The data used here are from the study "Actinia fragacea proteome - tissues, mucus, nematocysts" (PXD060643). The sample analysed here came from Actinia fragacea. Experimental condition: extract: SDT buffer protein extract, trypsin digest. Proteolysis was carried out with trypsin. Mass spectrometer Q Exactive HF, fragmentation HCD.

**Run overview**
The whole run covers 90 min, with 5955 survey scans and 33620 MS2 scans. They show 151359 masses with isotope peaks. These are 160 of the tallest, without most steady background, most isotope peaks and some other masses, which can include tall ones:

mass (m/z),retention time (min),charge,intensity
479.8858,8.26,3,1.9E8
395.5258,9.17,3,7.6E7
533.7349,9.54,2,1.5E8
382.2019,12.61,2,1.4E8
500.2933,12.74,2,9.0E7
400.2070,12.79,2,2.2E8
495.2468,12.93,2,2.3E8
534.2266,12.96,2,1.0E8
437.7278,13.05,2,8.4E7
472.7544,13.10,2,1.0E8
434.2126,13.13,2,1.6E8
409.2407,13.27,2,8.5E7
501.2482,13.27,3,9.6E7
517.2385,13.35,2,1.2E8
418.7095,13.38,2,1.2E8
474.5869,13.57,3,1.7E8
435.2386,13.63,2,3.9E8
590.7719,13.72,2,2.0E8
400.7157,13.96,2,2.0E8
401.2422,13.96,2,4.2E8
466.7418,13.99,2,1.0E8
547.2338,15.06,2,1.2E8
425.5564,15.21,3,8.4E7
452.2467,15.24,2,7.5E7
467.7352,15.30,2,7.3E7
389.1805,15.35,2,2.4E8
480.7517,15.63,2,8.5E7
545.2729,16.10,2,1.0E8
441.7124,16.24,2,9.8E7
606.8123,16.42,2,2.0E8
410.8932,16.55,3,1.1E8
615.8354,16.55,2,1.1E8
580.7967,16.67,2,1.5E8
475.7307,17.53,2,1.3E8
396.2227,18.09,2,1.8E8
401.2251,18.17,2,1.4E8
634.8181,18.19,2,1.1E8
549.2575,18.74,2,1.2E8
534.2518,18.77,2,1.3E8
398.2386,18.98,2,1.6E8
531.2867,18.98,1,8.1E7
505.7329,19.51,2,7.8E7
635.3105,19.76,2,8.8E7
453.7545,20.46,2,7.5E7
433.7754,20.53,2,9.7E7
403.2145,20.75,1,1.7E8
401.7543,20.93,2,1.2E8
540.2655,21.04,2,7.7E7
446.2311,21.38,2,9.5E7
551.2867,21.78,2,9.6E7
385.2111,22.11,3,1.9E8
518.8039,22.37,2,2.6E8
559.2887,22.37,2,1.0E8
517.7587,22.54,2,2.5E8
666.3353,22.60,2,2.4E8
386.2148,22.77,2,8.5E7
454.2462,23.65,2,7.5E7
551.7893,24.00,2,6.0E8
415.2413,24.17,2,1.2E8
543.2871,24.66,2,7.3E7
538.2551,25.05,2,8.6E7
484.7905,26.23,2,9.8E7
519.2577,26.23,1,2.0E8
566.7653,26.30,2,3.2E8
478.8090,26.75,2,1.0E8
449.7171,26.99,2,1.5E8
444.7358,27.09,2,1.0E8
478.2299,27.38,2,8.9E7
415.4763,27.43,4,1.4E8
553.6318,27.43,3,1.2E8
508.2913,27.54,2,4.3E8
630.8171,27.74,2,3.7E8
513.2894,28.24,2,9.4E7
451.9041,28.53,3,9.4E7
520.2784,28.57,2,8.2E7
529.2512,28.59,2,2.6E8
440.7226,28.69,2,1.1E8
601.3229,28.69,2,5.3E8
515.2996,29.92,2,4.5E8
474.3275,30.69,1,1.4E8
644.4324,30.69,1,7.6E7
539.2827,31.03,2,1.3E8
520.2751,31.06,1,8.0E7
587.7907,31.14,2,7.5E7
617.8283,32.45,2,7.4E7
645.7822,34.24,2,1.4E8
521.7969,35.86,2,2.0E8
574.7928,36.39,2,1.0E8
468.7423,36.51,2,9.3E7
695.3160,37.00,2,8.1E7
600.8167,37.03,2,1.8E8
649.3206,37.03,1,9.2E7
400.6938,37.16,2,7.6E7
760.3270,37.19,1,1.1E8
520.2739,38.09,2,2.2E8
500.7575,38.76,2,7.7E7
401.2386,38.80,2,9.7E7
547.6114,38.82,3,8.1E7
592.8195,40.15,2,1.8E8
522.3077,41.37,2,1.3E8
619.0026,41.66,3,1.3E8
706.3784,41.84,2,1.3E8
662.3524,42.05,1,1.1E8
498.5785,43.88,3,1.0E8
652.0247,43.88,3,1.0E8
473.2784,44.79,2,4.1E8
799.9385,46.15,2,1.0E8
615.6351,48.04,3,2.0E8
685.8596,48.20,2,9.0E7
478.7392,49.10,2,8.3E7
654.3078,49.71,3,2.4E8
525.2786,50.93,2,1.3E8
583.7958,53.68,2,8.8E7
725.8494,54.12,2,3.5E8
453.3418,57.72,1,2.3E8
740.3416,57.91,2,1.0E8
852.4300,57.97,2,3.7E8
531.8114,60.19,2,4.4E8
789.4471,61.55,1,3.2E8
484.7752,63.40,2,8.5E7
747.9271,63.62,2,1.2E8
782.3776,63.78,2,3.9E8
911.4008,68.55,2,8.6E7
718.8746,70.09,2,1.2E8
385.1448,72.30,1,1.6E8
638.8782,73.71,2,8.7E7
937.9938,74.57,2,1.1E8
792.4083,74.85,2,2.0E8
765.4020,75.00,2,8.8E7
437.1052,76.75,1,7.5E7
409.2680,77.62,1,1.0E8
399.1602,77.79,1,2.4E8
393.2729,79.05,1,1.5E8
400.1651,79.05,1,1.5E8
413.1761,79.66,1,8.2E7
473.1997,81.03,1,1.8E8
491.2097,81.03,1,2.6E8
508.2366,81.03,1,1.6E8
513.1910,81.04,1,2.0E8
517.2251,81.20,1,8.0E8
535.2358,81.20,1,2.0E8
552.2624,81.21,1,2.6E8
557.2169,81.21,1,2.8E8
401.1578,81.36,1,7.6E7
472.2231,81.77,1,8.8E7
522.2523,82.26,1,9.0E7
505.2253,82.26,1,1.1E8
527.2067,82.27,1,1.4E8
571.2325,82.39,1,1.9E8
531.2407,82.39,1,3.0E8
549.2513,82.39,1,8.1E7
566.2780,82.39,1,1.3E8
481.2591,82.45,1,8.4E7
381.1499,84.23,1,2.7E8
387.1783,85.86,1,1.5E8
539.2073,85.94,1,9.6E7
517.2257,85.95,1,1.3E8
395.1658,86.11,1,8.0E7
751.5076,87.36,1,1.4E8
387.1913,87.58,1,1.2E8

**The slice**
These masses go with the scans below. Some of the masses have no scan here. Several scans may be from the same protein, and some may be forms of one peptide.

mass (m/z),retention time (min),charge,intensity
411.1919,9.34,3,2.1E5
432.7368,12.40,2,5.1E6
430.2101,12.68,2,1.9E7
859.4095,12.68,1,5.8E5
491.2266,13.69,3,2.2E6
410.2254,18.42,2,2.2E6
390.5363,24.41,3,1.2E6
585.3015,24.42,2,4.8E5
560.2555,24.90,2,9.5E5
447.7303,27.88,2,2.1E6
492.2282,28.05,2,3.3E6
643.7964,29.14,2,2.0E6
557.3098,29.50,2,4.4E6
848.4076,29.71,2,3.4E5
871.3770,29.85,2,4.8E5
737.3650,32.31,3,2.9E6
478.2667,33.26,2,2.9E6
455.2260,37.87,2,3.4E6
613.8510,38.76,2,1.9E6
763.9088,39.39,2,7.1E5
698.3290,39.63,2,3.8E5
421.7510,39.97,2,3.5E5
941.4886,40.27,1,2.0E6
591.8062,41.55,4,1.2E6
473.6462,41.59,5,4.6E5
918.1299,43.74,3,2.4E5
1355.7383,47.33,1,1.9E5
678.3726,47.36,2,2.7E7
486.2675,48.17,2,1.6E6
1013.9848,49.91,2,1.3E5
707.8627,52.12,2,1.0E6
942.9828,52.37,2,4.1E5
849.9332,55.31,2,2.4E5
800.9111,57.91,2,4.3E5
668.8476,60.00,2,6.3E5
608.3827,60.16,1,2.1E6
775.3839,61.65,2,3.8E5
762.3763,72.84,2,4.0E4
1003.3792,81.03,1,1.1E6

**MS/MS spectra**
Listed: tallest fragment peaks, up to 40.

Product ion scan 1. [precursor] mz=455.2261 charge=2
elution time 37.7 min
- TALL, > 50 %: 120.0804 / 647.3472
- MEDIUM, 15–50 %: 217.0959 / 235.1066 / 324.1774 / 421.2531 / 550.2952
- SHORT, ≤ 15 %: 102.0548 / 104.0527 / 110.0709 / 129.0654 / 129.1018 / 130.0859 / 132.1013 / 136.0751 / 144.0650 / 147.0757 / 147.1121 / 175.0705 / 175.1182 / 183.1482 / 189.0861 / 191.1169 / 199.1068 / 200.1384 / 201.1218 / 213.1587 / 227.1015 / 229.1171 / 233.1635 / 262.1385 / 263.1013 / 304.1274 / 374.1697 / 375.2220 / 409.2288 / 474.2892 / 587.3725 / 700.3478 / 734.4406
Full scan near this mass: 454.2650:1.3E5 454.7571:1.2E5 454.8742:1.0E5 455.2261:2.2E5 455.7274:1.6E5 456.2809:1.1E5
Peak assignments:
immonium E: 102.0548
immonium F: 120.0804
y1+: 175.1182
internal PE-CO: 199.1068
internal PE: 227.1015
a2+: 235.1066
b2+: 263.1013
y5++: 324.1774
internal PEF: 374.1697
y3+: 421.2531
y4+: 550.2952
y5+: 647.3472
Candidates, best first:
1. FDPEFVR 0.95
Source protein: Serine/threonine-protein kinase Sgk1-like isoform X1 (LOC116294059, A0A6P8HQR3, Actinia tenebrosa)

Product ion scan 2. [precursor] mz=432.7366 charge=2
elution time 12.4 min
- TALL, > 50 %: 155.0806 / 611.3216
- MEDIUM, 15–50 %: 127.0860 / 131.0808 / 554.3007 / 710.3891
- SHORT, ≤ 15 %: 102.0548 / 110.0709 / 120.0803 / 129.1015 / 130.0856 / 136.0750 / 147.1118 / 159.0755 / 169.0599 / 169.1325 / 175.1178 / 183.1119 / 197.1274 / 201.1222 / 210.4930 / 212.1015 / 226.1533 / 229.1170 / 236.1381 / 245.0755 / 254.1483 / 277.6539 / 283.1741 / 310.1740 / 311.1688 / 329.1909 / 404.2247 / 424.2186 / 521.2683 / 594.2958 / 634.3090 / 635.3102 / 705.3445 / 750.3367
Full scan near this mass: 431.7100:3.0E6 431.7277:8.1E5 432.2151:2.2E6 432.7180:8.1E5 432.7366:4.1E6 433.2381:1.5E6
Peak assignments:
a2+: 127.0860
b2+: 155.0806
internal PV-CO: 169.1325
y1+: 175.1178
internal PV: 197.1274
a3+: 226.1533
b3-H2O+: 236.1381
b3+: 254.1483
y5++: 277.6539
a4+: 283.1741
b4+: 311.1688
y3+: 329.1909
y8++: 404.2247
parent-NH3++: 424.2186
y5+: 554.3007
y6-NH3+: 594.2958
y6+: 611.3216
y7+: 710.3891
Candidates, best first:
1. GPVGPQGPR 0.99
Source protein: Collagen alpha-2(IV) chain-like (LOC116303472, A0A6P8IPT2, Actinia tenebrosa)

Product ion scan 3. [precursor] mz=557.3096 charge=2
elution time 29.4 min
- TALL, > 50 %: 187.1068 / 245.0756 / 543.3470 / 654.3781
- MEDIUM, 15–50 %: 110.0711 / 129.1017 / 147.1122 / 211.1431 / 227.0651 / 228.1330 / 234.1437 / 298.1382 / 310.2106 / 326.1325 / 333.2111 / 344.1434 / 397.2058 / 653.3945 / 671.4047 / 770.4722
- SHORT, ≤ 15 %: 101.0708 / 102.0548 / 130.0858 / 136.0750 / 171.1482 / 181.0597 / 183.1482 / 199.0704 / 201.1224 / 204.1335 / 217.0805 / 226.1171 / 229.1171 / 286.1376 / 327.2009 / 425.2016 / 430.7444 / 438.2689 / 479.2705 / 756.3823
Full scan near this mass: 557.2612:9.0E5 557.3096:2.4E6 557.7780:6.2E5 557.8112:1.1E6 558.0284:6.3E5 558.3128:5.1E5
Peak assignments:
immonium Q: 101.0708
a1+: 102.0548
y1-H2O+: 129.1017
y1-NH3+: 130.0858
y1+: 147.1122
internal PI-CO: 183.1482
internal VS: 187.1068
internal PI: 211.1431
a2+: 217.0805
internal QP: 226.1171
b2-H2O+: 227.0651
internal VQ: 228.1330
y2+: 234.1437
b2+: 245.0756
internal PIV: 310.2106
b3-H2O+: 326.1325
y6-H2O++: 327.2009
y3+: 333.2111
b3+: 344.1434
b4-H2O+: 425.2016
internal VQPI: 438.2689
y5+: 543.3470
y6-H2O+: 653.3945
y6-NH3+: 654.3781
y6+: 671.4047
y7+: 770.4722
Candidates, best first:
1. EDVVQPIVSK 0.99
Source protein: Endoplasmic reticulum chaperone BIP (LOC116298213, A0A6P8IAZ2, Actinia tenebrosa)

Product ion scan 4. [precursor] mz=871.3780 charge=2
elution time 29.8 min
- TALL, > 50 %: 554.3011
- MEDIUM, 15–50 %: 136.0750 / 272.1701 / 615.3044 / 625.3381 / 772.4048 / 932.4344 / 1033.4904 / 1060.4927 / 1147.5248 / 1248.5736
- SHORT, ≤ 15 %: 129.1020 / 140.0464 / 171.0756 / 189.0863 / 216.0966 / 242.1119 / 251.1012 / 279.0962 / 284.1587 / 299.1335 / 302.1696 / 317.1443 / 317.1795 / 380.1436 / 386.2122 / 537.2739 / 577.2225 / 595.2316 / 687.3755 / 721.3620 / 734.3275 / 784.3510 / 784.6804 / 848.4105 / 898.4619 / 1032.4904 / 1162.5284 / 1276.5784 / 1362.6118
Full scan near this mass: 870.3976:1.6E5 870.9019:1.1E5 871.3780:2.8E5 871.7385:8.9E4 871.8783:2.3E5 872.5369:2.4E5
Peak assignments:
immonium Y: 136.0750
internal TS-H2O: 171.0756
internal TS: 189.0863
internal TN: 216.0966
a2+: 251.1012
y2+: 272.1701
b2+: 279.0962
internal TNT-H2O: 299.1335
internal TNT: 317.1443
b3+: 380.1436
y3+: 386.2122
y5-NH3+: 537.2739
y5+: 554.3011
b5-H2O+: 577.2225
b5+: 595.2316
y6+: 625.3381
y7+: 772.4048
y8+: 932.4344
y9+: 1060.4927
y10+: 1147.5248
y11+: 1248.5736
y12+: 1362.6118
Candidates, best first:
1. YDTNTSQC(cam)FAPANPR 0.99
Source protein: Cleavage stimulation factor 50 kDa subunit (LOC116308270, A0A6P8J4F6, Actinia tenebrosa)

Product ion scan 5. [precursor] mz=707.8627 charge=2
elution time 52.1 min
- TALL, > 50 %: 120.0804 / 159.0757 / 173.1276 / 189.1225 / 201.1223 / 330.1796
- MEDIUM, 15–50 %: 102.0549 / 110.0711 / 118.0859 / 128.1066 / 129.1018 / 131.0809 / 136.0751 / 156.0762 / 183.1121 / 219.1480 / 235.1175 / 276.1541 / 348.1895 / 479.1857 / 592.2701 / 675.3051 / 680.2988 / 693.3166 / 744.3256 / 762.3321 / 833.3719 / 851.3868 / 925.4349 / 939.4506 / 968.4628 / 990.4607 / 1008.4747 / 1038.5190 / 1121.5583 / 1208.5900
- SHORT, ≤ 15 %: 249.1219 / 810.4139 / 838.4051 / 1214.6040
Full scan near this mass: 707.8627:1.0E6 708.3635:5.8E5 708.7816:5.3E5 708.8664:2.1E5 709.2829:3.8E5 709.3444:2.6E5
Peak assignments:
immonium E: 102.0549
immonium H: 110.0711
y1+: 118.0859
immonium F: 120.0804
internal SA-CO: 131.0809
internal SA: 159.0757
a2+: 173.1276
b2-H2O+: 183.1121
y2+: 189.1225
b2+: 201.1223
internal PH: 235.1175
internal TF: 249.1219
y3+: 276.1541
b3-H2O+: 330.1796
b3+: 348.1895
internal PHED: 479.1857
internal PHEDL: 592.2701
internal PHEDLT: 693.3166
b7+: 810.4139
b8+: 925.4349
y9+: 968.4628
b9+: 1038.5190
b10-H2O+: 1121.5583
b11-H2O+: 1208.5900
y11+: 1214.6040
Candidates, best first:
1. VTFVPHEDLTSAV 0.99
Source protein: NPC intracellular cholesterol transporter 2-like (LOC116295019, A0A6P8HQC9, Actinia tenebrosa)

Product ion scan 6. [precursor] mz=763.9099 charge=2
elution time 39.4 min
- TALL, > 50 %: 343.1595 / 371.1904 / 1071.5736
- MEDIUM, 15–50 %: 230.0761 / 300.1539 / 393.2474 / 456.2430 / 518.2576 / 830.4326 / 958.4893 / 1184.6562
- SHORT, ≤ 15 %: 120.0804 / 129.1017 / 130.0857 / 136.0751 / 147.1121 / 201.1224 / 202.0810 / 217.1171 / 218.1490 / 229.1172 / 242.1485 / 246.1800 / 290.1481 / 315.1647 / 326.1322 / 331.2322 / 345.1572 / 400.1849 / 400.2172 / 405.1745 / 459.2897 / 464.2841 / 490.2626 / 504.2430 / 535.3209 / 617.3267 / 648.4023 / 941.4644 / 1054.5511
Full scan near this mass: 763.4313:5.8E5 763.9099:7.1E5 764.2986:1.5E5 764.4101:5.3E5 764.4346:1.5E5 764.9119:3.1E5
Peak assignments:
y1-H2O+: 129.1017
y1-NH3+: 130.0857
y1+: 147.1121
y2-NH3+: 201.1224
a2+: 202.0810
y2+: 218.1490
internal DL: 229.1172
b2+: 230.0761
internal LQ: 242.1485
a3+: 315.1647
b3-NH3+: 326.1322
y3+: 331.2322
b3+: 343.1595
internal EQL: 371.1904
b4+: 456.2430
y4+: 459.2897
y7+: 830.4326
y8-NH3+: 941.4644
y8+: 958.4893
y9-NH3+: 1054.5511
y9+: 1071.5736
y10+: 1184.6562
Candidates, best first:
1. NDLILQNQEQLAK 0.99
Source protein: Succinate-semialdehyde dehydrogenase (LOC116301406, A0A6P8IHX6, Actinia tenebrosa)

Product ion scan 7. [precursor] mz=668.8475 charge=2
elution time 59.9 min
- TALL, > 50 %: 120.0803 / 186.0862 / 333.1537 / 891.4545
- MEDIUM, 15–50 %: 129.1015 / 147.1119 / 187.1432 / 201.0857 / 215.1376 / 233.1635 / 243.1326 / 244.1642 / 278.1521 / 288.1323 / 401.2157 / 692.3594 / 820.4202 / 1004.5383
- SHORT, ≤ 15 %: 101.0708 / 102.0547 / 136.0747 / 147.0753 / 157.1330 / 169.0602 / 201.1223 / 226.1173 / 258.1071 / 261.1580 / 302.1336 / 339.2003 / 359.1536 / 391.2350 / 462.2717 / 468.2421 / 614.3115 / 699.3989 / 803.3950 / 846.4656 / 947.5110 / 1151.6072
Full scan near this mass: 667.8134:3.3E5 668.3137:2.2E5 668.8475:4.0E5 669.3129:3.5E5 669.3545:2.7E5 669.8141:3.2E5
Peak assignments:
immonium Q: 101.0708
immonium E: 102.0547
immonium F: 120.0803
y1-H2O+: 129.1015
y1+: 147.1119
b2-NH3+: 169.0602
b2+: 186.0862
internal EA: 201.0857
internal FL-CO: 233.1635
internal FL: 261.1580
y2+: 278.1521
internal TEA: 302.1336
b3+: 333.1537
internal QTE: 359.1536
y3+: 391.2350
y4+: 462.2717
y6+: 692.3594
y7-NH3+: 803.3950
y7+: 820.4202
y8+: 891.4545
y9+: 1004.5383
y10+: 1151.6072
Candidates, best first:
1. ANFLAQTEALMK 0.99
Source protein: Glucose-6-phosphate isomerase (LOC116289815, A0A6P8HIW4, Actinia tenebrosa)

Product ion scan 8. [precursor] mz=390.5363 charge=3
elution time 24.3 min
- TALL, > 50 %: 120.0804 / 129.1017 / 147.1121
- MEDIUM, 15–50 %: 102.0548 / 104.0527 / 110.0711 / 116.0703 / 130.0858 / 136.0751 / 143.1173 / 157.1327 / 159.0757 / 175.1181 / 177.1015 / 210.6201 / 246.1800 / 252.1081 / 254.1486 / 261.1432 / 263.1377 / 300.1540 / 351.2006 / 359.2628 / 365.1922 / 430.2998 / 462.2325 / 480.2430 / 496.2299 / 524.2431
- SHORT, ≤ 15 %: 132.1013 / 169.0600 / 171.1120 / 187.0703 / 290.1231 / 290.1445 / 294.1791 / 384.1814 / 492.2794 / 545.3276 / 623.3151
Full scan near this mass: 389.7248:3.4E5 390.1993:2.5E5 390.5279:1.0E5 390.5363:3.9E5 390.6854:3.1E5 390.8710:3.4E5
Peak assignments:
immonium E: 102.0548
immonium M: 104.0527
immonium H: 110.0711
y1-H2O+: 129.1017
y1-NH3+: 130.0858
y1+: 147.1121
y2+: 246.1800
b3+: 252.1081
internal DAI: 300.1540
y3+: 359.2628
b4+: 365.1922
y4+: 430.2998
b5+: 496.2299
y5+: 545.3276
Candidates, best first:
1. GGHLMEDAIVK 0.99
Source protein: acetyl-CoA C-acetyltransferase (LOC116304251, A0A6P8IS66, Actinia tenebrosa)

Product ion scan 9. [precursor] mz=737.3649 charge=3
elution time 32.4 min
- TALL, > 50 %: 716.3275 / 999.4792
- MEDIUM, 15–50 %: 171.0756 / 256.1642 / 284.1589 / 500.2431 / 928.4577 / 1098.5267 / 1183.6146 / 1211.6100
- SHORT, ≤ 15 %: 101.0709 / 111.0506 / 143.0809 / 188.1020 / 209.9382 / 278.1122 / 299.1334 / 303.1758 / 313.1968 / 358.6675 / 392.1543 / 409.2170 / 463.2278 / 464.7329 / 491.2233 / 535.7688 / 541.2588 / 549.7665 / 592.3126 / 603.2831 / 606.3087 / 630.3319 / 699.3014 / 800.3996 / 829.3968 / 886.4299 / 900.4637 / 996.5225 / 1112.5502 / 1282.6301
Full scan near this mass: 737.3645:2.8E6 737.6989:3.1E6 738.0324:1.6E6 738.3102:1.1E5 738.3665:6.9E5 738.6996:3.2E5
Peak assignments:
immonium Q: 101.0709
internal P(ox)G-CO: 143.0809
internal P(ox)G: 171.0756
internal P(ox)GI: 284.1589
internal P(ox)GQ: 299.1334
y3+: 303.1758
b3+: 313.1968
y7++: 358.6675
b4-NH3+: 409.2170
b9++: 464.7329
y10++: 500.2431
b11-NH3++: 541.2588
b11++: 549.7665
y6+: 603.2831
b12++: 606.3087
b6+: 630.3319
y7-NH3+: 699.3014
y7+: 716.3275
b8+: 800.3996
y9+: 886.4299
a9+: 900.4637
b9+: 928.4577
y10+: 999.4792
b11+: 1098.5267
a12+: 1183.6146
b12+: 1211.6100
y13+: 1282.6301
Candidates, best first:
1. VGRP(ox)GFP(ox)GQP(ox)GIP(ox)GIP(ox)GNEGAR 0.40
Source protein: Collagen alpha-2(IV) chain-like (LOC116303472, A0A6P8IPT2, Actinia tenebrosa), if the peptide is right

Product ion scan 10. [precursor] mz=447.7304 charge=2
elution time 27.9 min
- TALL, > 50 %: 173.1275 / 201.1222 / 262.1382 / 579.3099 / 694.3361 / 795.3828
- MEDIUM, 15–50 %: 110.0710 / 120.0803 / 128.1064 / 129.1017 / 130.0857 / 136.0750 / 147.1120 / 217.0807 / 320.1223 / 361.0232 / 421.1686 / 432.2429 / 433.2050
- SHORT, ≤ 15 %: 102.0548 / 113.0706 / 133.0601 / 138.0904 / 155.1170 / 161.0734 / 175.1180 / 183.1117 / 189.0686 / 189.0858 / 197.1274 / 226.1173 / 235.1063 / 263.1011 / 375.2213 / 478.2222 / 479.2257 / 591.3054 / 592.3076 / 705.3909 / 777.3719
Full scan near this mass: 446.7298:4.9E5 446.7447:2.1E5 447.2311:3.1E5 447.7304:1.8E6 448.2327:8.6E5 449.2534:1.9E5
Peak assignments:
immonium F: 120.0803
y1-H2O+: 129.1017
y1-NH3+: 130.0857
y1+: 147.1120
a2+: 173.1275
b2-H2O+: 183.1117
internal TD-CO: 189.0858
b2+: 201.1222
internal TD: 217.0807
internal DF-CO: 235.1063
y2+: 262.1382
internal DF: 263.1011
internal DFG: 320.1223
y3+: 375.2213
internal TDFG: 421.1686
y4+: 432.2429
internal DFGI: 433.2050
y5+: 579.3099
y6+: 694.3361
y7-H2O+: 777.3719
y7+: 795.3828
Candidates, best first:
1. VTDFGIDK 0.99
Source protein: Glucose-6-phosphate isomerase (LOC116289815, A0A6P8HIW4, Actinia tenebrosa)

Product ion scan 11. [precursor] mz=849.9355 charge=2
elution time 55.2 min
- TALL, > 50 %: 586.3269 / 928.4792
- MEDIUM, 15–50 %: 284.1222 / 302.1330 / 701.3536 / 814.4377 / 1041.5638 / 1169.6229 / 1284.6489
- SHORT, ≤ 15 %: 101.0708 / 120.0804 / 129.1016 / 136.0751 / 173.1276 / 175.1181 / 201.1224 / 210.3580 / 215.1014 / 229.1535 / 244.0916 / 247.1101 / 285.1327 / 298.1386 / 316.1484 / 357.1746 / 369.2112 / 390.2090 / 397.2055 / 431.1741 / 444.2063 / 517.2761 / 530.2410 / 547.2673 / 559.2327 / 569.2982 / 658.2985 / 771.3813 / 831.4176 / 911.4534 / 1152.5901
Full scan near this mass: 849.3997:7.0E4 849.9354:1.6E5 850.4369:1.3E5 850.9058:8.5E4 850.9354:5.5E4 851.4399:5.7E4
Peak assignments:
immonium Q: 101.0708
internal SL-CO: 173.1276
y1+: 175.1181
internal SL: 201.1224
b2+: 215.1014
internal DQ: 244.0916
b3-H2O+: 284.1222
internal DSL-H2O: 298.1386
b3+: 302.1330
internal DSL: 316.1484
internal LDQ: 357.1746
y3+: 390.2090
b4-H2O+: 397.2055
internal DSLD: 431.1741
internal SLDQ: 444.2063
b5+: 530.2410
y5-NH3+: 569.2982
y5+: 586.3269
b6+: 658.2985
y6+: 701.3536
b7+: 771.3813
y7+: 814.4377
y8-NH3+: 911.4534
y8+: 928.4792
y9+: 1041.5638
y10-NH3+: 1152.5901
y10+: 1169.6229
y11+: 1284.6489
Candidates, best first:
1. VDSLDQINLDPVTNR 0.99
Source protein: Uncharacterized protein LOC116290833 (LOC116290833, A0A6P8HMD4, Actinia tenebrosa)

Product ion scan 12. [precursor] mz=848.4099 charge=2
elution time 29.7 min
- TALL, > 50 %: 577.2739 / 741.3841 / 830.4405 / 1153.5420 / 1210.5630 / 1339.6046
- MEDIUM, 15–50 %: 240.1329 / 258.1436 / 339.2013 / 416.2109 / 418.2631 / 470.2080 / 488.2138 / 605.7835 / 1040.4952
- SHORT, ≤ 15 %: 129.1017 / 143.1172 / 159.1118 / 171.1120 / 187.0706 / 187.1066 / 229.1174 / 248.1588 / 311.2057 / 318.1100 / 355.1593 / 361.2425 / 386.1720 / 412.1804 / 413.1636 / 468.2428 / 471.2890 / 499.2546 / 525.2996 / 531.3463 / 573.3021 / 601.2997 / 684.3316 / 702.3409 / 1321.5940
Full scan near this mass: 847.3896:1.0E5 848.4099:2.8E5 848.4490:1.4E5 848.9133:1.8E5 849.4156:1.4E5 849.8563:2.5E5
Peak assignments:
a2+: 143.1172
internal SV-CO: 159.1118
b2+: 171.1120
internal EG: 187.0706
internal SV: 187.1066
internal VE: 229.1174
b3-H2O+: 240.1329
b3+: 258.1436
b4-H2O+: 339.2013
internal EGP(ox)P(ox): 413.1636
b5-H2O+: 468.2428
y11++: 577.2739
y12++: 605.7835
y7+: 741.3841
y10+: 1040.4952
y11+: 1153.5420
y12+: 1210.5630
y13-H2O+: 1321.5940
y13+: 1339.6046
Candidates, best first:
1. GLSVEGP(ox)P(ox)GEP(ox)GP(ox)P(ox)GLR 0.40
Source protein: Collagen alpha-2(IV) chain-like (LOC116303472, A0A6P8IPT2, Actinia tenebrosa), if the peptide is right

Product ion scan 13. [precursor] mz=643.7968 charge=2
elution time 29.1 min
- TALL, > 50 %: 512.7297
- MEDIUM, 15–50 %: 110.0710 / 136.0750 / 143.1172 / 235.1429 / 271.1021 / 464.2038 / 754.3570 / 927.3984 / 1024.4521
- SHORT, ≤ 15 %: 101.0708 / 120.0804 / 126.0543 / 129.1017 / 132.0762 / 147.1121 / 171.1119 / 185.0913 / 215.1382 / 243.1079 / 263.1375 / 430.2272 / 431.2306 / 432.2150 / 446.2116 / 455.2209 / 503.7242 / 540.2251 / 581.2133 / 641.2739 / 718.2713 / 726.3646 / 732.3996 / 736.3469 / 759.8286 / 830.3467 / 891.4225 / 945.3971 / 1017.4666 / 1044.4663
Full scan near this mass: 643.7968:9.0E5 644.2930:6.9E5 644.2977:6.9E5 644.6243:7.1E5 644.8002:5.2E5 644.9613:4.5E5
Peak assignments:
immonium H: 110.0710
immonium Y: 136.0750
internal PS: 185.0913
internal TL: 215.1382
a2+: 235.1429
b2+: 263.1375
y2+: 271.1021
y8++: 464.2038
y9-H2O++: 503.7242
y9++: 512.7297
internal PPSEE: 540.2251
internal PPSEET: 641.2739
y7+: 830.3467
y8+: 927.3984
y9+: 1024.4521
Candidates, best first:
1. YVPPSEETLHD 0.80
Source protein: Serine/threonine-protein kinase Sgk1-like isoform X1 (LOC116294059, A0A6P8HQR3, Actinia tenebrosa), if the peptide is right

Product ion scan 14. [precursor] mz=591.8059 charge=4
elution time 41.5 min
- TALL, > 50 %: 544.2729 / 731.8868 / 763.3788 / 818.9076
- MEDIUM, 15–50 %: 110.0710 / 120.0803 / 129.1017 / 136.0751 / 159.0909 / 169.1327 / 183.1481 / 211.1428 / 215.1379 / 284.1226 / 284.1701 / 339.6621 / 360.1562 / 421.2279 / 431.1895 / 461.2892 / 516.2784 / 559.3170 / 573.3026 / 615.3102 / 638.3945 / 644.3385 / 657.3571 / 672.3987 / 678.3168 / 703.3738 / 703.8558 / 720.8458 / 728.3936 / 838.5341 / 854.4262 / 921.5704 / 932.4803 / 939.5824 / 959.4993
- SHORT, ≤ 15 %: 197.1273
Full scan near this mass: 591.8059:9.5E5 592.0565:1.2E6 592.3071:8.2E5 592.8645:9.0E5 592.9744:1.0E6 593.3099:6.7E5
Peak assignments:
immonium H: 110.0710
immonium F: 120.0803
y1-H2O+: 129.1017
a2+: 183.1481
b2+: 211.1428
internal PAD: 284.1226
y2+: 284.1701
y3+: 421.2279
internal PADF: 431.1895
a5+: 516.2784
b5+: 544.2729
internal PADFLA: 615.3102
b6+: 657.3571
internal PVETHN: 678.3168
y13++: 720.8458
b7+: 728.3936
y7+: 763.3788
y15++: 818.9076
y16++: 854.4262
y9+: 959.4993
Candidates, best first:
1. IPADFLAPVETHNPVGEGVHHK 0.90
Source protein: Glucose-6-phosphate isomerase (LOC116289815, A0A6P8HIW4, Actinia tenebrosa)

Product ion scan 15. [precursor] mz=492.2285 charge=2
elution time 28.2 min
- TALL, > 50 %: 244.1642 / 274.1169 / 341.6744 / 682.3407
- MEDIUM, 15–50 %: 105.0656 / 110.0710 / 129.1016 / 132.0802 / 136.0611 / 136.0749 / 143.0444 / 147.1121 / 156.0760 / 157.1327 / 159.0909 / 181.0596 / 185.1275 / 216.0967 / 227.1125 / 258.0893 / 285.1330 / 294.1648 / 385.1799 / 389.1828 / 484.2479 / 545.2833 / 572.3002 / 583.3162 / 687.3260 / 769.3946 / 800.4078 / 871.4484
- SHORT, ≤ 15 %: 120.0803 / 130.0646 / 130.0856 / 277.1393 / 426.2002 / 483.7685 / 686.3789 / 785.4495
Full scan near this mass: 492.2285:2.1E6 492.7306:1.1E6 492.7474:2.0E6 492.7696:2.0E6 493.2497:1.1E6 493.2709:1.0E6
Peak assignments:
immonium H: 110.0710
immonium W: 159.0909
a2+: 274.1169
y5++: 341.6744
y3+: 389.1828
y6-NH3++: 426.2002
y4+: 545.2833
y5+: 682.3407
Candidates, best first:
1. DWHRPC(cam)L 0.85
Source protein: Cysteine-rich protein 2-like (LOC116297631, A0A6P8I2K4, Actinia tenebrosa)

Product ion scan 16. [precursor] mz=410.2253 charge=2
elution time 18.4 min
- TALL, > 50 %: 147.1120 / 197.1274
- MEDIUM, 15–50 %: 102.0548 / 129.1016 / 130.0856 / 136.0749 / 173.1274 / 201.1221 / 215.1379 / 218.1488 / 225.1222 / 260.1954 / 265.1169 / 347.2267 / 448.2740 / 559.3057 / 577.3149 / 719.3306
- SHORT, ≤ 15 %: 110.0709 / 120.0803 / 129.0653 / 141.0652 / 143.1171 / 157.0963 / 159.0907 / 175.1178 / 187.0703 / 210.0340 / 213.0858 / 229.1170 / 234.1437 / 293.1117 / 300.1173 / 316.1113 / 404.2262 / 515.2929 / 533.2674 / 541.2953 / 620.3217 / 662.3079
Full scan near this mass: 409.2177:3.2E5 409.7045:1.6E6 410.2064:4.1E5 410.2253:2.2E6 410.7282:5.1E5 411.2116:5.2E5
Peak assignments:
a1+: 102.0548
y1-H2O+: 129.1016
y1-NH3+: 130.0856
y1+: 147.1120
a2+: 215.1379
b2-H2O+: 225.1222
y2+: 260.1954
y3+: 347.2267
y4+: 448.2740
y5-H2O+: 559.3057
y5+: 577.3149
Candidates, best first:
1. ELETSLK 0.95
Source protein: Uncharacterized protein LOC116291665 (LOC116291665, A0A6P8HQ10, Actinia tenebrosa)

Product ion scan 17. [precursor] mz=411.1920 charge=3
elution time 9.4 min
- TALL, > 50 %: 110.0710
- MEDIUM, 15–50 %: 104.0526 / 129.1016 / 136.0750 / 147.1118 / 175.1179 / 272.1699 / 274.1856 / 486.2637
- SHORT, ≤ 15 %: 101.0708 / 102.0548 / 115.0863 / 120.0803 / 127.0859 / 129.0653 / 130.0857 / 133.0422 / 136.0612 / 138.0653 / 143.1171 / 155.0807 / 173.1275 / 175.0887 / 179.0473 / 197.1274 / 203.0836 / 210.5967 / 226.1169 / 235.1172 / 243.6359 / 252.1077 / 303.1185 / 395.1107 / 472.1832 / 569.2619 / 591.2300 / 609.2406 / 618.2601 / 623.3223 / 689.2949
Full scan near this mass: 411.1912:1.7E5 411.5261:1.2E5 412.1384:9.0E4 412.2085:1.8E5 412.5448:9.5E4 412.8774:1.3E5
Peak assignments:
internal GA-CO: 101.0708
immonium M: 104.0526
immonium H: 110.0710
internal PG-CO: 127.0859
internal GA: 129.0653
internal PG: 155.0807
internal AM-CO: 175.0887
y1+: 175.1179
internal AM: 203.0836
internal PGA: 226.1169
b2+: 235.1172
y4++: 243.6359
y2+: 274.1856
internal PGAMD: 472.1832
y4+: 486.2637
b6-H2O+: 591.2300
b6+: 609.2406
y5+: 623.3223
Candidates, best first:
1. HPGAMDHPDVR 0.99
Source protein: Serine/threonine-protein kinase Sgk1-like isoform X1 (LOC116294059, A0A6P8HQR3, Actinia tenebrosa)

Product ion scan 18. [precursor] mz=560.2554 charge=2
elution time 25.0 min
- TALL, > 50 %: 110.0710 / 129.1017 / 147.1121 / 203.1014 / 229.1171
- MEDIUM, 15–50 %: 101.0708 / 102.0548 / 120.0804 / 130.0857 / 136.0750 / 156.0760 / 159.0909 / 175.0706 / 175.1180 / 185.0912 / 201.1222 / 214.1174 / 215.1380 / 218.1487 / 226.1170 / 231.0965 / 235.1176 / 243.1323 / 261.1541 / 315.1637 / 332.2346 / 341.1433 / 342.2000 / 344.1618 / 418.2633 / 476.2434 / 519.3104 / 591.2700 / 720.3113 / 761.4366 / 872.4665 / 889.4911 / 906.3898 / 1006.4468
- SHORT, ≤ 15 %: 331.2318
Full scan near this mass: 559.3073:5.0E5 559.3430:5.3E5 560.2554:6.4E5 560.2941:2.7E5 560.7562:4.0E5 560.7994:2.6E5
Peak assignments:
immonium E: 102.0548
immonium W: 159.0909
y1+: 175.1180
b2+: 214.1174
y4+: 476.2434
y5+: 591.2700
y6+: 720.3113
y7+: 906.3898
Candidates, best first:
1. VNWEDTEAR 0.99
Source protein: Eukaryotic translation initiation factor 3 subunit C (LOC116296209, A0A6P8I552, Actinia tenebrosa)

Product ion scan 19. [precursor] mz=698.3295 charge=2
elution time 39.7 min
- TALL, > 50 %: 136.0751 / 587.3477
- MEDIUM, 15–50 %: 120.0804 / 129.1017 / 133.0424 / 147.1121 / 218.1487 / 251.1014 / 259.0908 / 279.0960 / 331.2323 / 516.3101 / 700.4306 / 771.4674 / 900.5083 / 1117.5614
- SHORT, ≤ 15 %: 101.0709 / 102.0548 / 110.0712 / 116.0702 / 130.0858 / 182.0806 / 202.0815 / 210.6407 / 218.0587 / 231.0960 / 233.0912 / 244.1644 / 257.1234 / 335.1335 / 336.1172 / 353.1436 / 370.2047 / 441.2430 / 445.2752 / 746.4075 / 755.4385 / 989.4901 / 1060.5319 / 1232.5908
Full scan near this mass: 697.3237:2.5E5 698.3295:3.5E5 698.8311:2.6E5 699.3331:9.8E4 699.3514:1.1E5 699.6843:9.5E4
Peak assignments:
immonium E: 102.0548
y1-H2O+: 129.1017
y1-NH3+: 130.0858
immonium C(cam): 133.0424
immonium Y: 136.0751
y1+: 147.1121
internal GC(cam): 218.0587
y2+: 218.1487
a2+: 251.1014
internal AAN: 257.1234
b2+: 279.0960
y3+: 331.2323
b3+: 336.1172
internal IAAN: 370.2047
y4+: 445.2752
y5+: 516.3101
y6+: 587.3477
y7+: 700.4306
y8+: 771.4674
y9+: 900.5083
y10+: 1060.5319
y11+: 1117.5614
y12+: 1232.5908
Candidates, best first:
1. YDGC(cam)EAIAANLAK 0.99
Source protein: Cleavage stimulation factor 50 kDa subunit (LOC116308270, A0A6P8J4F6, Actinia tenebrosa)

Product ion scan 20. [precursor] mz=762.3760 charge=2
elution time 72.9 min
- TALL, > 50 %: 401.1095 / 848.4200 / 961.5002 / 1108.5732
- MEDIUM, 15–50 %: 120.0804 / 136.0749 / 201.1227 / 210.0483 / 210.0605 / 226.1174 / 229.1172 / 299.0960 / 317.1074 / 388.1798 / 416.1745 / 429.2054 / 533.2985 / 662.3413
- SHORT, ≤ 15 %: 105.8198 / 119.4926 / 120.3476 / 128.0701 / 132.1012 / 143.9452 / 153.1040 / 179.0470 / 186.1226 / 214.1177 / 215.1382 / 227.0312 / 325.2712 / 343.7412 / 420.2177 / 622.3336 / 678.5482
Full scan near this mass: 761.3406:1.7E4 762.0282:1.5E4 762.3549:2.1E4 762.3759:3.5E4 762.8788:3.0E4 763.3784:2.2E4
Peak assignments:
immonium F: 120.0804
internal NV-CO: 186.1226
internal LS: 201.1227
internal NV: 214.1177
b3-H2O+: 299.0960
b3+: 317.1074
a4+: 388.1798
b4+: 416.1745
y4+: 420.2177
y5+: 533.2985
y6+: 662.3413
y7+: 848.4200
y8+: 961.5002
y9+: 1108.5732
Candidates, best first:
1. DSNVFLWELSTGR 0.99
Source protein: Cleavage stimulation factor 50 kDa subunit (LOC116308270, A0A6P8J4F6, Actinia tenebrosa)

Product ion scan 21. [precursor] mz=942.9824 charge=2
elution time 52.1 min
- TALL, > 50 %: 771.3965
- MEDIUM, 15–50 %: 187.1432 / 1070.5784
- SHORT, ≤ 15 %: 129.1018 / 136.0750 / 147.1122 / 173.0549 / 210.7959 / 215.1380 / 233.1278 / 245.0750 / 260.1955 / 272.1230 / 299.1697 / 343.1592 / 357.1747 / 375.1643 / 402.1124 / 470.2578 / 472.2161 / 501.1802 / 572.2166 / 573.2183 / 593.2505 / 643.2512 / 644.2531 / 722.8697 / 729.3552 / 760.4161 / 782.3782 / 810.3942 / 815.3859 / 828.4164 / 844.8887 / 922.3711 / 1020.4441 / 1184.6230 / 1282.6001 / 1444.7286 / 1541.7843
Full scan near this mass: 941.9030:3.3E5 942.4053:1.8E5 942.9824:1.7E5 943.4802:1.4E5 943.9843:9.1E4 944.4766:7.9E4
Peak assignments:
y1-H2O+: 129.1018
immonium Y: 136.0750
y1+: 147.1122
a2+: 187.1432
b2+: 215.1380
y2+: 260.1955
internal GQL: 299.1697
internal QLD: 357.1747
internal PYN: 375.1643
internal QLDL: 470.2578
internal PPYN: 472.2161
y13++: 722.8697
y7+: 760.4161
y14++: 771.3965
b7+: 815.3859
y10+: 1070.5784
y11+: 1184.6230
y13+: 1444.7286
y14+: 1541.7843
Candidates, best first:
1. TIEPPYNPNVSGQLDLK 0.99
Source protein: Serine/threonine-protein kinase Sgk1-like isoform X1 (LOC116294059, A0A6P8HQR3, Actinia tenebrosa)

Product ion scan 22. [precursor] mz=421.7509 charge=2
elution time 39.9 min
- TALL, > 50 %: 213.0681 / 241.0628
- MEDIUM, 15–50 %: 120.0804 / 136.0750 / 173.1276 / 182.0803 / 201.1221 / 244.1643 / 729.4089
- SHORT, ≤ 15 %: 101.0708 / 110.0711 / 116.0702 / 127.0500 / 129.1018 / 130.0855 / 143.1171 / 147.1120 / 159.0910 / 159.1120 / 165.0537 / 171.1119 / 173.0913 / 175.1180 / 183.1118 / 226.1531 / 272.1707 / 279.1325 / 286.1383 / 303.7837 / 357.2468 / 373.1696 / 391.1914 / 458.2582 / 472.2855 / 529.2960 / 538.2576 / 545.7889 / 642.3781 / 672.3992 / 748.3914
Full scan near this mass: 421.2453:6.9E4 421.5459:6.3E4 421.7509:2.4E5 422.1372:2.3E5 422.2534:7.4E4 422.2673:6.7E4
Peak assignments:
y1-H2O+: 129.1018
y1-NH3+: 130.0855
y1+: 147.1120
a2+: 173.1276
b2-H2O+: 183.1118
b2+: 201.1221
y2-H2O+: 226.1531
y2+: 244.1643
internal AVD: 286.1383
y3+: 357.2468
internal SAVD: 373.1696
y6+: 642.3781
y7+: 729.4089
Candidates, best first:
1. ISAVDLPK 0.99
Source protein: Extended synaptotagmin-2-like (LOC116300826, A0A6P8IFY4, Actinia tenebrosa)

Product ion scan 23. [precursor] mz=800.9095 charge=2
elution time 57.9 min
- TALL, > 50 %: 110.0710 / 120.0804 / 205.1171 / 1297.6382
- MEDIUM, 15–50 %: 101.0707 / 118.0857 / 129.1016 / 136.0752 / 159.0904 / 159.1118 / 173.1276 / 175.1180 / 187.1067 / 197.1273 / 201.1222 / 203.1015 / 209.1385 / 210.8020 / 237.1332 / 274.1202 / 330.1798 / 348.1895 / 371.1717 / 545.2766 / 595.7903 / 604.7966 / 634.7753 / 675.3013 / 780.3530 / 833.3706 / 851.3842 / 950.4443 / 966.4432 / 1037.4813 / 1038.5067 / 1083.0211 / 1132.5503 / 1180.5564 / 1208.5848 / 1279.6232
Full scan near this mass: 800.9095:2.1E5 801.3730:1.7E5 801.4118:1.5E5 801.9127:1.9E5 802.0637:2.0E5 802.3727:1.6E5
Compared with scan 5, this peptide measures about 186.09 Da heavier. Shared peaks include that scan's b2+, b3+ and y1+.
Peak assignments:
immonium H: 110.0710
y1+: 118.0857
immonium F: 120.0804
a2+: 173.1276
y2-H2O+: 187.1067
internal VP: 197.1273
b2+: 201.1222
y2+: 205.1171
b3-H2O+: 330.1798
b3+: 348.1895
b11-H2O++: 604.7966
b11-H2O+: 1208.5848
b12-H2O+: 1279.6232
b12+: 1297.6382
Candidates, best first:
1. VTFVPHEDLTSAVSV 0.90
Source protein: NPC intracellular cholesterol transporter 2-like (LOC116295019, A0A6P8HQC9, Actinia tenebrosa)

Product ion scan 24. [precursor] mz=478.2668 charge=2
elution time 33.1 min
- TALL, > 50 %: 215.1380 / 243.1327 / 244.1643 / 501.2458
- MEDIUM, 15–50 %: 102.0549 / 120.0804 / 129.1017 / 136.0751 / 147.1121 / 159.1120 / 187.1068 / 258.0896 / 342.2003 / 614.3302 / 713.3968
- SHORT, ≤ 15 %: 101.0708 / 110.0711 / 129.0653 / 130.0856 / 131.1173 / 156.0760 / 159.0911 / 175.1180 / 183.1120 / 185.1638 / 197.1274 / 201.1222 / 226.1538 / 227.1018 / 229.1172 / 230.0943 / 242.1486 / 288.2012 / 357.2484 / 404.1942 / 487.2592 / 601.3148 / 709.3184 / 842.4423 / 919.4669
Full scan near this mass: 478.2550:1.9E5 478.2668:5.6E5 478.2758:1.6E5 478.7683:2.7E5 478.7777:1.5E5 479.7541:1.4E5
Peak assignments:
immonium E: 102.0549
y1-H2O+: 129.1017
y1-NH3+: 130.0856
y1+: 147.1121
internal EV-CO: 201.1222
a2+: 215.1380
y2-H2O+: 226.1538
internal EV: 229.1172
internal PC(cam)-CO: 230.0943
b2+: 243.1327
y2+: 244.1643
internal PC(cam): 258.0896
b3+: 342.2003
y3+: 404.1942
y4+: 501.2458
y5+: 614.3302
y6+: 713.3968
y7+: 842.4423
Candidates, best first:
1. LEVIPC(cam)PK 0.99
Source protein: NPC intracellular cholesterol transporter 2-like (LOC116295019, A0A6P8HQC9, Actinia tenebrosa)

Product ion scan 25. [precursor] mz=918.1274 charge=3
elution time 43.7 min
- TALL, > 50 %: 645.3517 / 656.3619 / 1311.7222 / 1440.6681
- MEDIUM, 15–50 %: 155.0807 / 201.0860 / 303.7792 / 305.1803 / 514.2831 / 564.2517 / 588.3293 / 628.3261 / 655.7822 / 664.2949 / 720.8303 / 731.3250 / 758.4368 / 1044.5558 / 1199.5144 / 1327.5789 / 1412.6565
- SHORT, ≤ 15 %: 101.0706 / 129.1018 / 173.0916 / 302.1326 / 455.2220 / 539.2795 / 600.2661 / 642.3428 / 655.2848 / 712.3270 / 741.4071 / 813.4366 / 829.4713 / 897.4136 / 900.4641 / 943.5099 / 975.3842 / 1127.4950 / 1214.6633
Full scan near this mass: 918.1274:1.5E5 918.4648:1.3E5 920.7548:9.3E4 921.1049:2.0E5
Peak assignments:
immonium Q: 101.0706
y1-H2O+: 129.1018
internal PG: 155.0807
a2+: 173.0916
b2+: 201.0860
b3+: 302.1326
y3+: 305.1803
y6+: 588.3293
b11++: 600.2661
y7-NH3+: 628.3261
y7+: 645.3517
b12-H2O++: 655.2848
b12-NH3++: 655.7822
y14++: 656.3619
b12++: 664.2949
b13-NH3++: 712.3270
b13++: 720.8303
b7+: 731.3250
y8-NH3+: 741.4071
y8+: 758.4368
y9+: 829.4713
y10+: 943.5099
y11+: 1044.5558
b11+: 1199.5144
y13+: 1214.6633
y14+: 1311.7222
b12+: 1327.5789
a13+: 1412.6565
b13+: 1440.6681
Candidates, best first:
1. AETEGSRPENQQLPGLTNAIGPSVASK with an M+1 precursor 0.90
Source protein: Cleavage stimulation factor 50 kDa subunit (LOC116308270, A0A6P8J4F6, Actinia tenebrosa)

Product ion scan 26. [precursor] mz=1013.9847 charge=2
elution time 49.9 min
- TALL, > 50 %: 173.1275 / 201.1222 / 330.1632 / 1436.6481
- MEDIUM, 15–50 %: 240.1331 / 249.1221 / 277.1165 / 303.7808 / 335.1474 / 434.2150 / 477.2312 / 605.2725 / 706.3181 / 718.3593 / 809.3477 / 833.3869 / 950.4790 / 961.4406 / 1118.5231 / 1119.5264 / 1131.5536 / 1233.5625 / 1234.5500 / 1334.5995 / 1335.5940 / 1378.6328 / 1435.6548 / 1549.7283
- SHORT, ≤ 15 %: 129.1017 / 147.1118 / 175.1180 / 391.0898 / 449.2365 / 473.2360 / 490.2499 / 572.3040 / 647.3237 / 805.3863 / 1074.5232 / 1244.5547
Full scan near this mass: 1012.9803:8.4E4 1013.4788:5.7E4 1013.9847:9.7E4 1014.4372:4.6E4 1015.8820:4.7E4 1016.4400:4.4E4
Peak assignments: -
Candidates, best first: no confident match

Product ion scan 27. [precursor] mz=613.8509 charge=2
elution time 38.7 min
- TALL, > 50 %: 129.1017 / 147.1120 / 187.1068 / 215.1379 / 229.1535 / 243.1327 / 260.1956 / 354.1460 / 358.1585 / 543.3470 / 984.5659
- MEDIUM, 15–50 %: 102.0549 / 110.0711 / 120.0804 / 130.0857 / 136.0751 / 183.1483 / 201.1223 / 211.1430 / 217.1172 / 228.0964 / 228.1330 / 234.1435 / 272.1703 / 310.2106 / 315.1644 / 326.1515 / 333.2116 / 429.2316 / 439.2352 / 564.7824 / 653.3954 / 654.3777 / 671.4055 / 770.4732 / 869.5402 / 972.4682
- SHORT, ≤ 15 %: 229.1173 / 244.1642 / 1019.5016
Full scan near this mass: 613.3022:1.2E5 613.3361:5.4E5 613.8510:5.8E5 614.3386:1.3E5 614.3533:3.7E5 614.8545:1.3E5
Relative to scan 3, this peptide measures about 113.08 Da heavier. Shared peaks include that scan's y1+, y2+, y3+, y5+, y6+ and y7+. Moved by the same mass: that scan's b2+ to 358.1585 (b3+ here).
Peak assignments:
immonium E: 102.0549
y1-H2O+: 129.1017
y1-NH3+: 130.0857
y1+: 147.1120
internal PI-CO: 183.1483
internal VS: 187.1068
internal PI: 211.1430
a2+: 215.1379
y2-NH3+: 217.1172
internal VQ: 228.1330
y2+: 234.1435
b2+: 243.1327
internal PIV: 310.2106
y3+: 333.2116
b3+: 358.1585
y5+: 543.3470
y6-H2O+: 653.3954
y6-NH3+: 654.3777
y6+: 671.4055
y7+: 770.4732
y8+: 869.5402
y9+: 984.5659
Candidates, best first:
1. LEDVVQPIVSK 0.99
Source protein: Endoplasmic reticulum chaperone BIP (LOC116298213, A0A6P8IAZ2, Actinia tenebrosa)

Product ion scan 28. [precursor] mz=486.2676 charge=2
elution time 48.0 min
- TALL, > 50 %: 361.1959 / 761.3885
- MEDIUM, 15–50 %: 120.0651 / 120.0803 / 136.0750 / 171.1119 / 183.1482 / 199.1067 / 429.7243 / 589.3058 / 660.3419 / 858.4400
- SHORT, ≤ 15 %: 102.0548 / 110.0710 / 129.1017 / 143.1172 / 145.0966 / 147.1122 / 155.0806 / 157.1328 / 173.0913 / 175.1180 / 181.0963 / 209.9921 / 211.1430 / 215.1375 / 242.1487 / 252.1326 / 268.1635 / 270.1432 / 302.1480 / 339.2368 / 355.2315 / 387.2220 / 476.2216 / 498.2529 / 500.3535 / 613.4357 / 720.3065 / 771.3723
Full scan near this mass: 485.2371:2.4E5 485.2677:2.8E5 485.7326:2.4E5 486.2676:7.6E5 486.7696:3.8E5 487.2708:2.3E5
Peak assignments:
internal TA-CO: 145.0966
internal TA-H2O: 155.0806
internal PT-CO: 171.1119
internal TA: 173.0913
y1+: 175.1180
internal PT-H2O: 181.0963
a2+: 183.1482
internal PT: 199.1067
b2+: 211.1430
internal PTA-H2O: 252.1326
internal PTA: 270.1432
y2+: 361.1959
y7++: 429.7243
y3+: 476.2216
internal PTALD: 498.2529
y4+: 589.3058
y5+: 660.3419
y6+: 761.3885
y7+: 858.4400
Candidates, best first:
1. LPTALDWR 0.99
Source protein: cathepsin X (LOC116298646, A0A6P8I3A7, Actinia tenebrosa)

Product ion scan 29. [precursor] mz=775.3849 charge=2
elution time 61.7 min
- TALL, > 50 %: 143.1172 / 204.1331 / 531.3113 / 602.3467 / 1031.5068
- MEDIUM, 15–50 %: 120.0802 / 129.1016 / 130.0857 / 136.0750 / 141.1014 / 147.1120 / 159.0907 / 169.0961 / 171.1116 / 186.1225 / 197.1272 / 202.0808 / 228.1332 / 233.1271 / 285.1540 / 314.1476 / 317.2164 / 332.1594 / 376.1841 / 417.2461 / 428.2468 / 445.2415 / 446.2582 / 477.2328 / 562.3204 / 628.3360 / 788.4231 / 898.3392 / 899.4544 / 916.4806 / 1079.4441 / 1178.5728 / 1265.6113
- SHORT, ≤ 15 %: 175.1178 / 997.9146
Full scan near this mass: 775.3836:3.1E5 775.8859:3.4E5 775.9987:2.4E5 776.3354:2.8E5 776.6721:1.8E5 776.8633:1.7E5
Peak assignments:
immonium F: 120.0802
y1-H2O+: 129.1016
y1-NH3+: 130.0857
a2+: 143.1172
y1+: 147.1120
immonium W: 159.0907
b2+: 171.1116
y2-H2O+: 186.1225
internal NS: 202.0808
y2+: 204.1331
internal IN: 228.1332
b3+: 285.1540
y3+: 317.2164
y4-H2O+: 428.2468
y4+: 446.2582
y6+: 602.3467
y7+: 788.4231
y8-NH3+: 899.4544
y8+: 916.4806
y9+: 1031.5068
y10+: 1178.5728
y11+: 1265.6113
Candidates, best first:
1. GINSFDQWGVELGK 0.99
Source protein: Glucose-6-phosphate isomerase (LOC116289815, A0A6P8HIW4, Actinia tenebrosa)

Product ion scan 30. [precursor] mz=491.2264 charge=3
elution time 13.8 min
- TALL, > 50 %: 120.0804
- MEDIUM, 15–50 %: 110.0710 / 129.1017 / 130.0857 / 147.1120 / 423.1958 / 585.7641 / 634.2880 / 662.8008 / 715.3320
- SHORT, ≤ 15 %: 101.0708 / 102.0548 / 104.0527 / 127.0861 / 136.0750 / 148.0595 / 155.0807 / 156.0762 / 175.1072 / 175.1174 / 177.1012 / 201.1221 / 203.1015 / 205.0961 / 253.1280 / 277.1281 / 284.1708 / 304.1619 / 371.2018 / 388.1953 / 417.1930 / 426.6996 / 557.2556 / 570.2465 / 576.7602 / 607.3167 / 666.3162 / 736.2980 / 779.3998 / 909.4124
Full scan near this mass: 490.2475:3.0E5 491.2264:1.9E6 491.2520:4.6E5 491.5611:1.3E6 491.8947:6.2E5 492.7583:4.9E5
Peak assignments:
immonium E: 102.0548
immonium H: 110.0710
immonium F: 120.0804
internal GP-CO: 127.0861
y1-H2O+: 129.1017
y1-NH3+: 130.0857
y1+: 147.1120
internal GP: 155.0807
a2+: 177.1012
b2+: 205.0961
y2+: 284.1708
y3+: 371.2018
y13+++: 423.1958
y8++: 426.6996
y11++: 557.2556
y12-H2O++: 576.7602
y12++: 585.7641
y13++: 634.2880
y14++: 662.8008
y7+: 715.3320
y9+: 909.4124
Candidates, best first:
1. FGPGGFGHGGTESHK 0.99
Source protein: Cysteine-rich protein 2-like (LOC116297631, A0A6P8I2K4, Actinia tenebrosa)

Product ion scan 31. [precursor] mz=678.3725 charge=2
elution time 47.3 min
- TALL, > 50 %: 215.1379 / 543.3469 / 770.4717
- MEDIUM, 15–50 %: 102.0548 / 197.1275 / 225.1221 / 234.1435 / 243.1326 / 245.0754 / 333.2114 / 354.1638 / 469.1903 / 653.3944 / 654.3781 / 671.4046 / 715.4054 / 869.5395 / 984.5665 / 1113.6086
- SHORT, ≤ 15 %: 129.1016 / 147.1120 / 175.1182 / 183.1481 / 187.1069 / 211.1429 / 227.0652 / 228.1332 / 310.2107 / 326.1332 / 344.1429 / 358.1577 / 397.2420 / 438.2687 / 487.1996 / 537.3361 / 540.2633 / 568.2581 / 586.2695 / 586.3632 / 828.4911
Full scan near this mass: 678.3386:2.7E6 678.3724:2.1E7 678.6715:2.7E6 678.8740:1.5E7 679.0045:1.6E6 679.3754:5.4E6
Against scan 27, this peptide measures about 129.04 Da heavier. The peaks in common include scan 27's y1+, y2+, y3+, y5+, y6+, y7+, y8+ and y9+. Shifted by that mass: scan 27's b3+ to 487.1996 (b4+ here).
Peak assignments:
a1+: 102.0548
y1-H2O+: 129.1016
y1+: 147.1120
internal PI-CO: 183.1481
internal VS: 187.1069
internal PI: 211.1429
a2+: 215.1379
b2-H2O+: 225.1221
internal ED-H2O: 227.0652
internal VQ: 228.1332
y2+: 234.1435
b2+: 243.1326
internal ED: 245.0754
internal PIV: 310.2107
internal EDV-H2O: 326.1332
y3+: 333.2114
internal EDV: 344.1429
b3-H2O+: 354.1638
internal LED: 358.1577
internal PIVS: 397.2420
internal VQPI: 438.2687
b4-H2O+: 469.1903
b4+: 487.1996
y5+: 543.3469
b5-H2O+: 568.2581
b5+: 586.2695
y6-H2O+: 653.3944
y6-NH3+: 654.3781
y6+: 671.4046
y7+: 770.4717
y8+: 869.5395
y9+: 984.5665
y10+: 1113.6086
Candidates, best first:
1. ELEDVVQPIVSK 0.99
Source protein: Endoplasmic reticulum chaperone BIP (LOC116298213, A0A6P8IAZ2, Actinia tenebrosa)

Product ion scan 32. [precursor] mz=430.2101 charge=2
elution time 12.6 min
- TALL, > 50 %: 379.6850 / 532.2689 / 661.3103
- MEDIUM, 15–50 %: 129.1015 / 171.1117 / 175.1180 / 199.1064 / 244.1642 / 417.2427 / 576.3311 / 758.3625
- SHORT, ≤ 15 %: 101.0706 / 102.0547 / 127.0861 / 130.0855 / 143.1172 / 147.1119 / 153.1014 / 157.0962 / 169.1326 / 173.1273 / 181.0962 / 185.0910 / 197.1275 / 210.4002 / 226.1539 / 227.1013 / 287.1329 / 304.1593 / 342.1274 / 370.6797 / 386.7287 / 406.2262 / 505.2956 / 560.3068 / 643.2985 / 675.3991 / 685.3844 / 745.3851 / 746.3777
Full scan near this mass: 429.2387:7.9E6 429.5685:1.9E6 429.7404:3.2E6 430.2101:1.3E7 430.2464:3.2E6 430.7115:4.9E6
Peak assignments:
immonium E: 102.0547
a2+: 171.1117
y1+: 175.1180
b2-H2O+: 181.0962
b2+: 199.1064
internal PE: 227.1013
y2-NH3+: 287.1329
y2+: 304.1593
internal PED: 342.1274
y6-H2O++: 370.6797
y6++: 379.6850
y3+: 417.2427
y4+: 532.2689
y5-H2O+: 643.2985
y5+: 661.3103
y6+: 758.3625
Candidates, best first:
1. TPEDIER 0.99
Source protein: Endoplasmic reticulum chaperone BIP (LOC116298213, A0A6P8IAZ2, Actinia tenebrosa)

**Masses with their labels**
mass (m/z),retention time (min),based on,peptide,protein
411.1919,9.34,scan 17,HPGAMDHPDVR,Serine/threonine-protein kinase Sgk1-like isoform X1 (A0A6P8HQR3)
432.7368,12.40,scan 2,GPVGPQGPR,Collagen alpha-2(IV) chain-like (A0A6P8IPT2)
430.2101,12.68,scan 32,TPEDIER,Endoplasmic reticulum chaperone BIP (A0A6P8IAZ2)
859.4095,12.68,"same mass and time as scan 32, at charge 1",TPEDIER,Endoplasmic reticulum chaperone BIP (A0A6P8IAZ2)
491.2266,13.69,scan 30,FGPGGFGHGGTESHK,Cysteine-rich protein 2-like (A0A6P8I2K4)
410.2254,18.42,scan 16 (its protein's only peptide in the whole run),ELETSLK,Uncharacterized protein LOC116291665 (A0A6P8HQ10) (rests on one peptide)
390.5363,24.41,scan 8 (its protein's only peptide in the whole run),GGHLMEDAIVK,acetyl-CoA C-acetyltransferase (A0A6P8IS66) (rests on one peptide)
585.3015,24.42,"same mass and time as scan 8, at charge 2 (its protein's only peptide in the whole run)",GGHLMEDAIVK,acetyl-CoA C-acetyltransferase (A0A6P8IS66) (rests on one peptide)
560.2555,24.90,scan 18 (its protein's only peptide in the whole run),VNWEDTEAR,Eukaryotic translation initiation factor 3 subunit C (A0A6P8I552) (rests on one peptide)
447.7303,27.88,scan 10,VTDFGIDK,Glucose-6-phosphate isomerase (A0A6P8HIW4)
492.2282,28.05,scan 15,DWHRPC(cam)L,Cysteine-rich protein 2-like (A0A6P8I2K4)
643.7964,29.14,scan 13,YVPPSEETLHD (uncertain),"Serine/threonine-protein kinase Sgk1-like isoform X1 (A0A6P8HQR3), if the peptide is right"
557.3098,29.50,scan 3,EDVVQPIVSK,Endoplasmic reticulum chaperone BIP (A0A6P8IAZ2)
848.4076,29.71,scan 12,GLSVEGP(ox)P(ox)GEP(ox)GP(ox)P(ox)GLR (only a guess),"Collagen alpha-2(IV) chain-like (A0A6P8IPT2), if the peptide is right"
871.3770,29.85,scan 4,YDTNTSQC(cam)FAPANPR,Cleavage stimulation factor 50 kDa subunit (A0A6P8J4F6)
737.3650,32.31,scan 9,VGRP(ox)GFP(ox)GQP(ox)GIP(ox)GIP(ox)GNEGAR (only a guess),"Collagen alpha-2(IV) chain-like (A0A6P8IPT2), if the peptide is right"
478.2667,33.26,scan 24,LEVIPC(cam)PK,NPC intracellular cholesterol transporter 2-like (A0A6P8HQC9)
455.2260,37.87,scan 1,FDPEFVR,Serine/threonine-protein kinase Sgk1-like isoform X1 (A0A6P8HQR3)
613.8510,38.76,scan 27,LEDVVQPIVSK,Endoplasmic reticulum chaperone BIP (A0A6P8IAZ2)
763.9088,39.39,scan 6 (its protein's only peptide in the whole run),NDLILQNQEQLAK,Succinate-semialdehyde dehydrogenase (A0A6P8IHX6) (rests on one peptide)
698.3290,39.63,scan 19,YDGC(cam)EAIAANLAK,Cleavage stimulation factor 50 kDa subunit (A0A6P8J4F6)
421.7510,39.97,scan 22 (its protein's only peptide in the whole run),ISAVDLPK,Extended synaptotagmin-2-like (A0A6P8IFY4) (rests on one peptide)
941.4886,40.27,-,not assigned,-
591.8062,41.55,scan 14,IPADFLAPVETHNPVGEGVHHK,Glucose-6-phosphate isomerase (A0A6P8HIW4)
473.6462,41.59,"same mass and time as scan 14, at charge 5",IPADFLAPVETHNPVGEGVHHK,Glucose-6-phosphate isomerase (A0A6P8HIW4)
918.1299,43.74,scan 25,AETEGSRPENQQLPGLTNAIGPSVASK with an M+1 precursor,Cleavage stimulation factor 50 kDa subunit (A0A6P8J4F6)
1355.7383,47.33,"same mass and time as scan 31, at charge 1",ELEDVVQPIVSK,Endoplasmic reticulum chaperone BIP (A0A6P8IAZ2)
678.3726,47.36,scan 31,ELEDVVQPIVSK,Endoplasmic reticulum chaperone BIP (A0A6P8IAZ2)
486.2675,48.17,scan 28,LPTALDWR,cathepsin X (A0A6P8I3A7)
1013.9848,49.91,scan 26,not assigned,-
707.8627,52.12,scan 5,VTFVPHEDLTSAV,NPC intracellular cholesterol transporter 2-like (A0A6P8HQC9)
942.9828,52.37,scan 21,TIEPPYNPNVSGQLDLK,Serine/threonine-protein kinase Sgk1-like isoform X1 (A0A6P8HQR3)
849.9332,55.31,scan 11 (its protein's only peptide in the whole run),VDSLDQINLDPVTNR,Uncharacterized protein LOC116290833 (A0A6P8HMD4) (rests on one peptide)
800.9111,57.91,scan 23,VTFVPHEDLTSAVSV,NPC intracellular cholesterol transporter 2-like (A0A6P8HQC9)
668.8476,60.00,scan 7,ANFLAQTEALMK,Glucose-6-phosphate isomerase (A0A6P8HIW4)
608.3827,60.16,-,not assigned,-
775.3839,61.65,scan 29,GINSFDQWGVELGK,Glucose-6-phosphate isomerase (A0A6P8HIW4)
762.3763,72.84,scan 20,DSNVFLWELSTGR,Cleavage stimulation factor 50 kDa subunit (A0A6P8J4F6)
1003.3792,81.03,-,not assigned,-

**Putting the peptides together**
- Scans 1, 17 and 21: 3 peptides of Serine/threonine-protein kinase Sgk1-like isoform X1 (LOC116294059, A0A6P8HQR3, Actinia tenebrosa). These scans cover residues 98-108, 430-446 and 448-454 of its 496 residues. Scan 13 may belong here too.
- Scans 3, 27, 31 and 32: 4 peptides of Endoplasmic reticulum chaperone BIP (LOC116298213, A0A6P8IAZ2, Actinia tenebrosa). These scans cover residues 541-547 and 629-640 of its 669 residues.
- Scans 4, 19, 20 and 25: 4 peptides of Cleavage stimulation factor 50 kDa subunit (LOC116308270, A0A6P8J4F6, Actinia tenebrosa). These scans cover residues 37-49, 73-99, 262-276 and 345-357 of its 444 residues.
- Scans 5, 23 and 24: 3 peptides of NPC intracellular cholesterol transporter 2-like (LOC116295019, A0A6P8HQC9, Actinia tenebrosa). These scans cover residues 39-46 and 61-75 of its 152 residues.
- Scans 7, 10, 14 and 29: 4 peptides of Glucose-6-phosphate isomerase (LOC116289815, A0A6P8HIW4, Actinia tenebrosa). These scans cover residues 265-272, 414-435, 439-450 and 518-531 of its 565 residues.
- Scans 15 and 30: 2 peptides of Cysteine-rich protein 2-like (LOC116297631, A0A6P8I2K4, Actinia tenebrosa). These scans cover residues 23-29 and 142-156 of its 157 residues.